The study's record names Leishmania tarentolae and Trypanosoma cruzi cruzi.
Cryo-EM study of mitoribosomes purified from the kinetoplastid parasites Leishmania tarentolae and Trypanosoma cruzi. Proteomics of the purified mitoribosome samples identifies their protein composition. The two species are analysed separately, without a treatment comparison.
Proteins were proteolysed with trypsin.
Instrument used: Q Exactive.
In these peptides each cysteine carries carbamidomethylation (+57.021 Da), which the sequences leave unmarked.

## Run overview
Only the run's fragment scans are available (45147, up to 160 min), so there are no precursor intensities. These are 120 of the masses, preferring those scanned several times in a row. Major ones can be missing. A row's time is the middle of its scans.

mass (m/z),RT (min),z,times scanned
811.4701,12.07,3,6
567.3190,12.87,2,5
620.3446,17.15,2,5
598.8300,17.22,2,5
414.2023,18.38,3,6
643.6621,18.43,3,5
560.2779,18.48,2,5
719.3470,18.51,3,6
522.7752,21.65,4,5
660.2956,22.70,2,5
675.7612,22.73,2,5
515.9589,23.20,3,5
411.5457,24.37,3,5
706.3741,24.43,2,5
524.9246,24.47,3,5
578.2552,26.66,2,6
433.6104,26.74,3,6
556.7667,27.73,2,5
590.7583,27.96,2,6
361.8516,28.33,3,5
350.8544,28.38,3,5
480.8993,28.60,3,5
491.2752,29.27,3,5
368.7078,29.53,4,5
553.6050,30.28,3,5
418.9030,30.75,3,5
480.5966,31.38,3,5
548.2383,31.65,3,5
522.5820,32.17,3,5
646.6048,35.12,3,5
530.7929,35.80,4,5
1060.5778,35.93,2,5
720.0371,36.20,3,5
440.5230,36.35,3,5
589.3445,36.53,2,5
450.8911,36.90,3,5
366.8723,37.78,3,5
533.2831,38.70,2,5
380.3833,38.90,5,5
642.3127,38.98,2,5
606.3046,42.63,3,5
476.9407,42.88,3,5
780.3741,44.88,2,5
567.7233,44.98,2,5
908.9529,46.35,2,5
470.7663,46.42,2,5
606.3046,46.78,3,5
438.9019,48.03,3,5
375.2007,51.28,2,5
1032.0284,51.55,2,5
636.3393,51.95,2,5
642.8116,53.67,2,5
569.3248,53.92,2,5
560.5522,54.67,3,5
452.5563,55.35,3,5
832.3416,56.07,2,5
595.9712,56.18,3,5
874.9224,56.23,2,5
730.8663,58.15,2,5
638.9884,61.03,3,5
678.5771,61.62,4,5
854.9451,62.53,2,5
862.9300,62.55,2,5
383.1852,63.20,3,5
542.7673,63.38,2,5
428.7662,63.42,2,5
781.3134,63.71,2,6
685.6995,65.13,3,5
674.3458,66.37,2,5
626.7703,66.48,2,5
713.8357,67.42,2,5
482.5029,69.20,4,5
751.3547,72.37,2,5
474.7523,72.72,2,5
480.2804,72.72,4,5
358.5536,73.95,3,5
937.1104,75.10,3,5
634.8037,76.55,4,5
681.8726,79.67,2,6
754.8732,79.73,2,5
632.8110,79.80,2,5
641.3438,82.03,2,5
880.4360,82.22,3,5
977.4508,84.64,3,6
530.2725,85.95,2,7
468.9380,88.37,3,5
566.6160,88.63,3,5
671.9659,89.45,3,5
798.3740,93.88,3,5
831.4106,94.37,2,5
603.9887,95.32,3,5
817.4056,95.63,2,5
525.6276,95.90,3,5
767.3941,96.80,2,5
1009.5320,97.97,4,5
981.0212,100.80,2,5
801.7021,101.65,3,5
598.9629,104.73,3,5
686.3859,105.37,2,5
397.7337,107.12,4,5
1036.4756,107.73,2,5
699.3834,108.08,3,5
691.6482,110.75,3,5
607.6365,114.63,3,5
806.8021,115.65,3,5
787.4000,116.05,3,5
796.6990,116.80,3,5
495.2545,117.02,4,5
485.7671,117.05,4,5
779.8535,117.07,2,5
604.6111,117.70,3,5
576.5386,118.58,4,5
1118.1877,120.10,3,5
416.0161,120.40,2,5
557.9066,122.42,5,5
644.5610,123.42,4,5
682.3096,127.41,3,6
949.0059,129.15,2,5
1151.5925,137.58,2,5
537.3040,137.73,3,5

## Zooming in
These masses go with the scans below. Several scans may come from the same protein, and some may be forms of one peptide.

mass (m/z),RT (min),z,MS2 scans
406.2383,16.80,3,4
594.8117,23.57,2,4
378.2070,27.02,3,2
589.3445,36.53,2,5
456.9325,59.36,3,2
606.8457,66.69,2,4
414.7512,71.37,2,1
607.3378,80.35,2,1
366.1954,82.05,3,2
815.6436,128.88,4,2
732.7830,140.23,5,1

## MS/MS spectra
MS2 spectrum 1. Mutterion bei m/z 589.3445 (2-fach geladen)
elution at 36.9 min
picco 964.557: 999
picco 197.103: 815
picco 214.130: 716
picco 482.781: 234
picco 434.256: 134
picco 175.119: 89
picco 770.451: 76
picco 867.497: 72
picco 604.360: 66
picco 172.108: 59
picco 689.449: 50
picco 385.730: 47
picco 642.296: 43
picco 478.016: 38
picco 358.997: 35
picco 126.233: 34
Best candidate: GRSVLQKFSR [0.50]
From: Uncharacterized protein (C4B63_22g19, A0A2V2VG80, Trypanosoma cruzi), if the peptide is right
Peak identities:
m/z 175.12: y1
m/z 964.56: y8
m/z 482.78: y8²⁺
m/z 214.13: b2
m/z 197.10: b2-NH3

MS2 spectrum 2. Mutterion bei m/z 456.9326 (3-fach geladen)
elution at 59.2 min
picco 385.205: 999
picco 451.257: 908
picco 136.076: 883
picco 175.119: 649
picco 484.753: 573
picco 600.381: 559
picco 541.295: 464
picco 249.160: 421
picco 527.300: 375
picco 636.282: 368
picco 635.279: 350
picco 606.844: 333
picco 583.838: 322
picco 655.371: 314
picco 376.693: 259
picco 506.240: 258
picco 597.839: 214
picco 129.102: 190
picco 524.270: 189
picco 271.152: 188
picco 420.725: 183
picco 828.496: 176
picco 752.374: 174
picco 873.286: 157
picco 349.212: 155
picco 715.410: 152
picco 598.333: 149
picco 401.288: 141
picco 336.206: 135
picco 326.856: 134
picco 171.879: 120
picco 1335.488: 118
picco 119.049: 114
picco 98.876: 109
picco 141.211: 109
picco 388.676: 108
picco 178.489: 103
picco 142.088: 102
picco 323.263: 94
Best candidate: RNNRLDAQLLR [0.99]
From: Uncharacterized protein (C4B63_34g1250c, A0A2V2VCY1, Trypanosoma cruzi)
Peak identities:
m/z 175.12: y1
m/z 401.29: y3
m/z 600.38: y5
m/z 715.41: y6
m/z 828.50: y7
m/z 606.84: y10²⁺
m/z 271.15: b2
m/z 541.30: b4
m/z 385.21: b6²⁺
m/z 420.73: b7²⁺
m/z 484.75: b8²⁺
m/z 597.84: b10²⁺
m/z 598.33: y10-NH3²⁺
m/z 524.27: b4-NH3
m/z 752.37: b6-NH3
m/z 376.69: b6-NH3²⁺
m/z 451.26: parent-NH3³⁺

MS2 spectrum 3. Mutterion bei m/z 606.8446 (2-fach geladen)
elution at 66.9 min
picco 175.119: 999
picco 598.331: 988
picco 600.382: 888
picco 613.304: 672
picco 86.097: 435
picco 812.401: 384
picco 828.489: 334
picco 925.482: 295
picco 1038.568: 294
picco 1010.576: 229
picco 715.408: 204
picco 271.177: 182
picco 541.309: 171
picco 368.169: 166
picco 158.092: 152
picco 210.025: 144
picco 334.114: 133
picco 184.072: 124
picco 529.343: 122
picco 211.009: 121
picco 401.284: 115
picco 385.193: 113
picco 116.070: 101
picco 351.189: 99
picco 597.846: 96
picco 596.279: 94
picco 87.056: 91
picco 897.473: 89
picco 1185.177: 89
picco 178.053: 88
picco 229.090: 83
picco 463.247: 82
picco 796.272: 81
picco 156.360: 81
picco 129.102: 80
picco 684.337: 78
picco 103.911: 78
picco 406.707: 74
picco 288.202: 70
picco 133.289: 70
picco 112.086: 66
Against scan 2, this peptide measures about 156.10 Da lighter. Recurring here: scan 2's y1, y3, y5, y6 and y7. Moved by the same mass, divided by the ion's charge: that scan's b4 to 385.19 (b3 here), b8²⁺ to 406.71 (b7²⁺ here).
Best candidate: NNRLDAQLLR [0.99]
From: Uncharacterized protein (C4B63_34g1250c, A0A2V2VCY1, Trypanosoma cruzi)
Peak identities:
m/z 175.12: y1
m/z 288.20: y2
m/z 401.28: y3
m/z 529.34: y4
m/z 600.38: y5
m/z 715.41: y6
m/z 828.49: y7
m/z 229.09: b2
m/z 385.19: b3
m/z 613.30: b5
m/z 684.34: b6
m/z 812.40: b7
m/z 406.71: b7²⁺
m/z 925.48: b8
m/z 463.25: b8²⁺
m/z 1038.57: b9
m/z 158.09: y1-NH3
m/z 271.18: y2-NH3
m/z 541.31: y9-NH3²⁺
m/z 368.17: b3-NH3
m/z 596.28: b5-NH3
m/z 87.06: a1
m/z 1010.58: a9
m/z 598.33: parent-NH3²⁺
m/z 86.10: immonium L/I
m/z 112.09: immonium R-NH3

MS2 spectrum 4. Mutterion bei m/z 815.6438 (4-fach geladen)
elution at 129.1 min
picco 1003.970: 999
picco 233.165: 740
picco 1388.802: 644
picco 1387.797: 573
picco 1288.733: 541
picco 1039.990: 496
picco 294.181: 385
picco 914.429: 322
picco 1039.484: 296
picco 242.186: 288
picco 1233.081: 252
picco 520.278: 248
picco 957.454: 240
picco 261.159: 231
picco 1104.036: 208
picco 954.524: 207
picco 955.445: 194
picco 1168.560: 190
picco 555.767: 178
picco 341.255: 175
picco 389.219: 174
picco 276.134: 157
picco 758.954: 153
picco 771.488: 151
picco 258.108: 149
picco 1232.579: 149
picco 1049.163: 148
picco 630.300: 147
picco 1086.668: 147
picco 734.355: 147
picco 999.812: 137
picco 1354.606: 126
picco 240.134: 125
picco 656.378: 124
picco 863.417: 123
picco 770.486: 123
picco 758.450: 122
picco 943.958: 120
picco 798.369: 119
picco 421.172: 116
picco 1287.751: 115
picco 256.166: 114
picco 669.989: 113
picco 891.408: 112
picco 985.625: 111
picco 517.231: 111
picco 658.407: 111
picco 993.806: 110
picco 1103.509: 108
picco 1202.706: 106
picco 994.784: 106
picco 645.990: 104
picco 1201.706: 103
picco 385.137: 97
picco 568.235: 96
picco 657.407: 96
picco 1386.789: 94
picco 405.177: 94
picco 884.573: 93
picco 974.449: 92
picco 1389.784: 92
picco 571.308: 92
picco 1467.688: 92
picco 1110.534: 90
Best candidate: unassigned

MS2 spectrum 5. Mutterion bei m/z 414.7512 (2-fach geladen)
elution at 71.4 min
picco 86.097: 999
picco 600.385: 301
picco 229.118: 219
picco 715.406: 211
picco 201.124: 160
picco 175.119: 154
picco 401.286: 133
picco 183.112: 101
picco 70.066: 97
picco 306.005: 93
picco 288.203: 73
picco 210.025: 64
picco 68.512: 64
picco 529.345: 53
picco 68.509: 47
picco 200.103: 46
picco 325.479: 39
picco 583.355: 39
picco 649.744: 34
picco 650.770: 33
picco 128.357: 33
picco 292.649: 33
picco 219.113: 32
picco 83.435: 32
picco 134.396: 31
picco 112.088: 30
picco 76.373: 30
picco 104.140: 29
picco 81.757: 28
Against scan 3, the neutral mass is about 384.19 Da lighter. Recurring here: scan 3's y1, y2, y3, y4, y5 and y6. Moved by the same mass: scan 3's b5 to 229.12 (b2 here).
Best candidate: LDAQLLR [0.98]
From: Uncharacterized protein (C4B63_34g1250c, A0A2V2VCY1, Trypanosoma cruzi)
Peak identities:
m/z 175.12: y1
m/z 288.20: y2
m/z 401.29: y3
m/z 529.35: y4
m/z 600.39: y5
m/z 715.41: y6
m/z 229.12: b2
m/z 583.36: y5-NH3
m/z 201.12: a2
m/z 200.10: internal-AQ
m/z 86.10: immonium L/I
m/z 112.09: immonium R-NH3

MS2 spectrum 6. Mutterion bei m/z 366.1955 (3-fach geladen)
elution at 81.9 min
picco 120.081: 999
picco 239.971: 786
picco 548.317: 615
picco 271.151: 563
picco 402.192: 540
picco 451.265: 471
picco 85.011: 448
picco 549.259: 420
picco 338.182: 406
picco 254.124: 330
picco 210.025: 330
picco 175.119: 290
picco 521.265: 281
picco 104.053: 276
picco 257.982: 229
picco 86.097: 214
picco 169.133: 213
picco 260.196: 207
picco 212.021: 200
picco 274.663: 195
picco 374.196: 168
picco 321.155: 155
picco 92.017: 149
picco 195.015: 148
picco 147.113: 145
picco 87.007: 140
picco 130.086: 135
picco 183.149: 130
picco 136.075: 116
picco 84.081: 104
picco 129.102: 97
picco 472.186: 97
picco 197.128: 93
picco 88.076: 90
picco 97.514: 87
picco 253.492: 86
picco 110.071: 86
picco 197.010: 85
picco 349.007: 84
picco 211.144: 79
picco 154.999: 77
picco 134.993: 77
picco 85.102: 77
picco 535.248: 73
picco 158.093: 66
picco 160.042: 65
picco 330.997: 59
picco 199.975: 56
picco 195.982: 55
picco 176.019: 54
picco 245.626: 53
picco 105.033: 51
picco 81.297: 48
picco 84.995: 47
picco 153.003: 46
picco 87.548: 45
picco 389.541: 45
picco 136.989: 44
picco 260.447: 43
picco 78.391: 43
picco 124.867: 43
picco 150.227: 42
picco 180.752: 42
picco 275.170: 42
Best candidate: NRMFPLYR [0.99]
From: Uncharacterized protein (C4B63_34g1250c, A0A2V2VCY1, Trypanosoma cruzi)
Peak identities:
m/z 175.12: y1
m/z 338.18: y2
m/z 451.27: y3
m/z 548.32: y4
m/z 274.66: y4²⁺
m/z 271.15: b2
m/z 402.19: b3
m/z 549.26: b4
m/z 158.09: y1-NH3
m/z 321.16: y2-NH3
m/z 254.12: b2-NH3
m/z 374.20: a3
m/z 521.27: a4
m/z 183.15: internal-PL-CO
m/z 211.14: internal-PL
m/z 86.10: immonium L/I
m/z 104.05: immonium M
m/z 120.08: immonium F
m/z 136.08: immonium Y

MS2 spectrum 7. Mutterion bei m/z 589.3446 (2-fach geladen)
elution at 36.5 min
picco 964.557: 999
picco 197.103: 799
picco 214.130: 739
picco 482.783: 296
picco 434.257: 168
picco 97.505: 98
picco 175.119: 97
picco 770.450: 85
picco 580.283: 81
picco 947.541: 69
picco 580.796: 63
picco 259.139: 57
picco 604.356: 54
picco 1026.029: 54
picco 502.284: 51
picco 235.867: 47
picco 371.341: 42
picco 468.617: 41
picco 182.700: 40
Best candidate: GRSVLQKFSR [0.40]
From: Uncharacterized protein (C4B63_22g19, A0A2V2VG80, Trypanosoma cruzi), if the peptide is right
Peak identities:
m/z 175.12: y1
m/z 964.56: y8
m/z 482.78: y8²⁺
m/z 214.13: b2
m/z 502.28: b9²⁺
m/z 197.10: b2-NH3

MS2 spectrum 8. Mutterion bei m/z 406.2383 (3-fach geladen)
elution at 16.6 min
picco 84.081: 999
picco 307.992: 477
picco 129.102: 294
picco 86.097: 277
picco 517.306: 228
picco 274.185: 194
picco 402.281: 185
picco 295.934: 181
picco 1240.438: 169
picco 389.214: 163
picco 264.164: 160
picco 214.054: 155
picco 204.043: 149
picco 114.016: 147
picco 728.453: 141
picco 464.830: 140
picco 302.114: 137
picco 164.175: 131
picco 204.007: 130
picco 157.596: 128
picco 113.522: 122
Best candidate: unassigned

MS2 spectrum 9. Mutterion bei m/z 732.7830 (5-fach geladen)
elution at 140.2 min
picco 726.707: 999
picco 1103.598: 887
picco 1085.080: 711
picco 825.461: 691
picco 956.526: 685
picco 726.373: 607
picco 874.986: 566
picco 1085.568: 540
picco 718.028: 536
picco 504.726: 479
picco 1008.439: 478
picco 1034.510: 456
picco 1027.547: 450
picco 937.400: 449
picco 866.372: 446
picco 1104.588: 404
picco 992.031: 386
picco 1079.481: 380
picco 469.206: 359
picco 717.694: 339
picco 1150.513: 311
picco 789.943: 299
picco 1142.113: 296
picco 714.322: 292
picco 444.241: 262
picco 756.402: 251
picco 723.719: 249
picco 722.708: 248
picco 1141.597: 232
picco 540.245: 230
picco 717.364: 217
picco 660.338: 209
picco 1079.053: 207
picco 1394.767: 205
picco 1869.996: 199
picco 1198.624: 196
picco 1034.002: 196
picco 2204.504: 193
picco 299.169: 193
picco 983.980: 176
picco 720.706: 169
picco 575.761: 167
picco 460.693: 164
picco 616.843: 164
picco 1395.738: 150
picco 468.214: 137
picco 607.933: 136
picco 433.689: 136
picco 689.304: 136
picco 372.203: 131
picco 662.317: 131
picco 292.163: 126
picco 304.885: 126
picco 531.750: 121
Best candidate: GRFNFDEAAAALNLDAAYVAALYKPLHYTFAVR selected as M+1 [0.98]
From: Uncharacterized protein (C4B63_34g1250c, A0A2V2VCY1, Trypanosoma cruzi)
Peak identities:
m/z 756.40: y6
m/z 1103.60: y9
m/z 1394.77: y11
m/z 789.94: y13²⁺
m/z 825.46: y14²⁺
m/z 874.99: y15²⁺
m/z 956.53: y16²⁺
m/z 992.03: y17²⁺
m/z 1027.55: y18²⁺
m/z 1085.08: y19²⁺
m/z 723.72: y19³⁺
m/z 1141.60: y20²⁺
m/z 1198.62: y21²⁺
m/z 866.37: b7
m/z 433.69: b7²⁺
m/z 937.40: b8
m/z 469.21: b8²⁺
m/z 1008.44: b9
m/z 504.73: b9²⁺
m/z 1079.48: b10
m/z 540.25: b10²⁺
m/z 1150.51: b11
m/z 575.76: b11²⁺
m/z 1085.57: y9-H2O
m/z 460.69: b8-NH3²⁺
m/z 292.16: internal-YK
m/z 299.17: internal-ALN

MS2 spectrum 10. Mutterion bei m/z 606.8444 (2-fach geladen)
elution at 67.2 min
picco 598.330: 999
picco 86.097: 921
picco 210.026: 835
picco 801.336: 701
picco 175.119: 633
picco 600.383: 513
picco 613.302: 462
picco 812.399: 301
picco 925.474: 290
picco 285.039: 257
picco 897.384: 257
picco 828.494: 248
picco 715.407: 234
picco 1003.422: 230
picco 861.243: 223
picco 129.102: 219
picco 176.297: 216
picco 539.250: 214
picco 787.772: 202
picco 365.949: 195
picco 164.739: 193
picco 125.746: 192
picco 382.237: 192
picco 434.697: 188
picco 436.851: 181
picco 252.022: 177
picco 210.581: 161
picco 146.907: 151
Same precursor as scan 3 and at about the same time. Recurring here: that scan's b5, b7, b8, y1, y5, y6 and y7.
Best candidate: NNRLDAQLLR [0.99]
From: Uncharacterized protein (C4B63_34g1250c, A0A2V2VCY1, Trypanosoma cruzi)
Peak identities:
m/z 175.12: y1
m/z 600.38: y5
m/z 715.41: y6
m/z 828.49: y7
m/z 613.30: b5
m/z 812.40: b7
m/z 925.47: b8
m/z 598.33: parent-NH3²⁺
m/z 86.10: immonium L/I

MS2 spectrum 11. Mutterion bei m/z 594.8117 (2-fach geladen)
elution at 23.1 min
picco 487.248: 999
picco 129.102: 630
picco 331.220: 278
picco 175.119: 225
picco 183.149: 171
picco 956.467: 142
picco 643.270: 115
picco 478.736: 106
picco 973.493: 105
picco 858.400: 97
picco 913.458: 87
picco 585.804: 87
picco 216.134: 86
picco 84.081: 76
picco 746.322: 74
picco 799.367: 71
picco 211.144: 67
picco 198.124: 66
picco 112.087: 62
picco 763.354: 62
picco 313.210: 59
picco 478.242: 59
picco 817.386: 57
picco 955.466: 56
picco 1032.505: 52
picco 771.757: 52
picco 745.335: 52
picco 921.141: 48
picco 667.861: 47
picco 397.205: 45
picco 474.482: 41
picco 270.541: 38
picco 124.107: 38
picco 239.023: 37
Best candidate: SKPIGEMDRR [0.90]
From: Uncharacterized protein (C4B63_34g1250c, A0A2V2VCY1, Trypanosoma cruzi)
Peak identities:
m/z 175.12: y1
m/z 331.22: y2
m/z 763.35: y6
m/z 973.49: y8
m/z 487.25: y8²⁺
m/z 216.13: b2
m/z 858.40: b8
m/z 313.21: y2-H2O
m/z 745.34: y6-H2O
m/z 746.32: y6-NH3
m/z 956.47: y8-NH3
m/z 478.24: y8-H2O²⁺
m/z 478.74: y8-NH3²⁺
m/z 198.12: b2-H2O
m/z 585.80: parent-H2O²⁺
m/z 183.15: internal-PI-CO
m/z 211.14: internal-PI
m/z 397.21: internal-PIGE
m/z 84.08: immonium K-NH3
m/z 112.09: immonium R-NH3

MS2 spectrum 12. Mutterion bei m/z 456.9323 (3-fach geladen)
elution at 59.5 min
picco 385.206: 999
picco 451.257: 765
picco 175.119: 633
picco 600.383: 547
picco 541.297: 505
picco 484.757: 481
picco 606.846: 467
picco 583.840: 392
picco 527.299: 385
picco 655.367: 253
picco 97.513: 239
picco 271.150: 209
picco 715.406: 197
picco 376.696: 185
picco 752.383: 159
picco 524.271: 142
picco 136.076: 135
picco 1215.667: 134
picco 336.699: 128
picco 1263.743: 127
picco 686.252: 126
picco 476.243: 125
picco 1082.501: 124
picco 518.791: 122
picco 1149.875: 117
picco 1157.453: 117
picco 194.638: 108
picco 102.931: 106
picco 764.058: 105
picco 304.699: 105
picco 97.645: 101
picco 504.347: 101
Same precursor as scan 2 and at about the same time. The peaks in common include that scan's b2, b4, b6²⁺, b8²⁺, y1, y5, y6 and y10²⁺.
Best candidate: RNNRLDAQLLR [0.99]
From: Uncharacterized protein (C4B63_34g1250c, A0A2V2VCY1, Trypanosoma cruzi)
Peak identities:
m/z 175.12: y1
m/z 600.38: y5
m/z 715.41: y6
m/z 606.85: y10²⁺
m/z 271.15: b2
m/z 541.30: b4
m/z 385.21: b6²⁺
m/z 484.76: b8²⁺
m/z 524.27: b4-NH3
m/z 752.38: b6-NH3
m/z 376.70: b6-NH3²⁺
m/z 476.24: b8-NH3²⁺
m/z 451.26: parent-NH3³⁺

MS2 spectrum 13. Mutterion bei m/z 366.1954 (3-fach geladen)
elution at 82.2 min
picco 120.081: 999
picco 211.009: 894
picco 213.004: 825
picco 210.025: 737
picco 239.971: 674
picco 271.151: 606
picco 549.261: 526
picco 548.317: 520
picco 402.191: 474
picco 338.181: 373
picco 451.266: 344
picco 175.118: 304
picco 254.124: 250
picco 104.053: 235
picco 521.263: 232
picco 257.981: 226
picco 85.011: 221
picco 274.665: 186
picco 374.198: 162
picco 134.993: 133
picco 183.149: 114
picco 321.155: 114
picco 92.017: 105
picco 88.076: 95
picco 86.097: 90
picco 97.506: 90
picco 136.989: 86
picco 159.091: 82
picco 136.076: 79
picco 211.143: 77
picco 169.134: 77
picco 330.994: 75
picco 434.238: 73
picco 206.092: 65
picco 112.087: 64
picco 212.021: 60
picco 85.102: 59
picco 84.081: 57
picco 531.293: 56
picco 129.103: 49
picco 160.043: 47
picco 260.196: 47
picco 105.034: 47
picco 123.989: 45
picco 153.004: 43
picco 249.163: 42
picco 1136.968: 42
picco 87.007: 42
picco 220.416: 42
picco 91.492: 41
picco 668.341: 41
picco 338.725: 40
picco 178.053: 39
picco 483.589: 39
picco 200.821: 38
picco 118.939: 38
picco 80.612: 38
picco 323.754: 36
Same precursor as scan 6 and at about the same time. The peaks in common include that scan's b2, b3, b4, y1, y2, y3, y4 and y4²⁺.
Best candidate: NRMFPLYR [0.99]
From: Uncharacterized protein (C4B63_34g1250c, A0A2V2VCY1, Trypanosoma cruzi)
Peak identities:
m/z 175.12: y1
m/z 338.18: y2
m/z 451.27: y3
m/z 548.32: y4
m/z 274.67: y4²⁺
m/z 271.15: b2
m/z 402.19: b3
m/z 549.26: b4
m/z 321.16: y2-NH3
m/z 434.24: y3-NH3
m/z 531.29: y4-NH3
m/z 254.12: b2-NH3
m/z 374.20: a3
m/z 521.26: a4
m/z 183.15: internal-PL-CO
m/z 211.14: internal-PL
m/z 86.10: immonium L/I
m/z 104.05: immonium M
m/z 112.09: immonium R-NH3
m/z 120.08: immonium F
m/z 136.08: immonium Y

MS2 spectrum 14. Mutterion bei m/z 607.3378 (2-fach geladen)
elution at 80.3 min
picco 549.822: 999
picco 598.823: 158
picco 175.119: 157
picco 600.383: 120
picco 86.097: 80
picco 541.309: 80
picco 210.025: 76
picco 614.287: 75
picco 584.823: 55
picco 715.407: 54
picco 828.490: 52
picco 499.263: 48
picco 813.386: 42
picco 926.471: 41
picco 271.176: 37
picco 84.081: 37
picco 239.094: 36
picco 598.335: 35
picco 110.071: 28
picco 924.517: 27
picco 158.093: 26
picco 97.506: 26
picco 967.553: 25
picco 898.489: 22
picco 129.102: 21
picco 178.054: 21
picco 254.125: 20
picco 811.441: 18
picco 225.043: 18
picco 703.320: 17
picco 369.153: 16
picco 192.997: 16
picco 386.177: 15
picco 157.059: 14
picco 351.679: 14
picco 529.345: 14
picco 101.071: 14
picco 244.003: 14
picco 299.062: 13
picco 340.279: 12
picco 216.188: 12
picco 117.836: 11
Compared with scan 3, this peptide measures about 0.99 Da heavier. Shared peaks include scan 3's y1, y4, y5, y6 and y7. Shifted by that mass: that scan's b3 to 386.18, b5 to 614.29, b7 to 813.39, b8 to 926.47.
Best candidate: N(+0.98)NRLDAQLLR [0.99]
From: Uncharacterized protein (C4B63_34g1250c, A0A2V2VCY1, Trypanosoma cruzi)
Peak identities:
m/z 175.12: y1
m/z 529.35: y4
m/z 600.38: y5
m/z 715.41: y6
m/z 828.49: y7
m/z 549.82: y9²⁺
m/z 386.18: b3
m/z 499.26: b4
m/z 614.29: b5
m/z 813.39: b7
m/z 926.47: b8
m/z 158.09: y1-NH3
m/z 271.18: y2-NH3
m/z 541.31: y9-NH3²⁺
m/z 369.15: b3-NH3
m/z 598.34: parent-H2O²⁺
m/z 598.82: parent-NH3²⁺
m/z 86.10: immonium L/I
m/z 101.07: immonium Q

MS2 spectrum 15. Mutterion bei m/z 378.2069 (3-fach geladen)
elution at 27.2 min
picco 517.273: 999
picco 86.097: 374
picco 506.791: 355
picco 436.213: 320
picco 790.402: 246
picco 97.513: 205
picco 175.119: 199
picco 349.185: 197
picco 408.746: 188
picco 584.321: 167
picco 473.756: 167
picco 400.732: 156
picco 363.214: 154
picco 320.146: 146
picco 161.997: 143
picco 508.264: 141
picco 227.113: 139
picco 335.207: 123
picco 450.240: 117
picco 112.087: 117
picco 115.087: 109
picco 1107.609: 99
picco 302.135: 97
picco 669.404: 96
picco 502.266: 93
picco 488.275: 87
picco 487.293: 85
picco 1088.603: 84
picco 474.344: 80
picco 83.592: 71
Best candidate: VSRPGSLSSSR [0.99]
From: Uncharacterized protein (C4B63_34g1250c, A0A2V2VCY1, Trypanosoma cruzi)
Peak identities:
m/z 175.12: y1
m/z 349.19: y3
m/z 436.21: y4
m/z 790.40: y8
m/z 473.76: y9²⁺
m/z 517.27: y10²⁺
m/z 584.32: b6
m/z 508.26: y10-H2O²⁺
m/z 86.10: immonium L/I
m/z 112.09: immonium R-NH3

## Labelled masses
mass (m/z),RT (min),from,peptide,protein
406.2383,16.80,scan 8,unassigned,-
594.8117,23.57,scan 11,SKPIGEMDRR,Uncharacterized protein (A0A2V2VCY1)
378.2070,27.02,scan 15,VSRPGSLSSSR,Uncharacterized protein (A0A2V2VCY1)
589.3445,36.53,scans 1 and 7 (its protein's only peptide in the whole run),GRSVLQKFSR (uncertain),"Uncharacterized protein (A0A2V2VG80), if the peptide is right (rests on one peptide)"
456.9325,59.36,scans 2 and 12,RNNRLDAQLLR,Uncharacterized protein (A0A2V2VCY1)
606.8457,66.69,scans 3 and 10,NNRLDAQLLR,Uncharacterized protein (A0A2V2VCY1)
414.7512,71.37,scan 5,LDAQLLR,Uncharacterized protein (A0A2V2VCY1)
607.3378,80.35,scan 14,N(+0.98)NRLDAQLLR,Uncharacterized protein (A0A2V2VCY1)
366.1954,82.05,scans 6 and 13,NRMFPLYR,Uncharacterized protein (A0A2V2VCY1)
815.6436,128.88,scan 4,unassigned,-
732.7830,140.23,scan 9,GRFNFDEAAAALNLDAAYVAALYKPLHYTFAVR selected as M+1,Uncharacterized protein (A0A2V2VCY1)

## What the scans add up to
- Scans 2, 3, 5, 6, 9, 10, 11, 12, 13, 14 and 15: 7 peptides of Uncharacterized protein (C4B63_34g1250c, A0A2V2VCY1, Trypanosoma cruzi). These scans cover residues 16-58 and 69-98 of its 107 residues.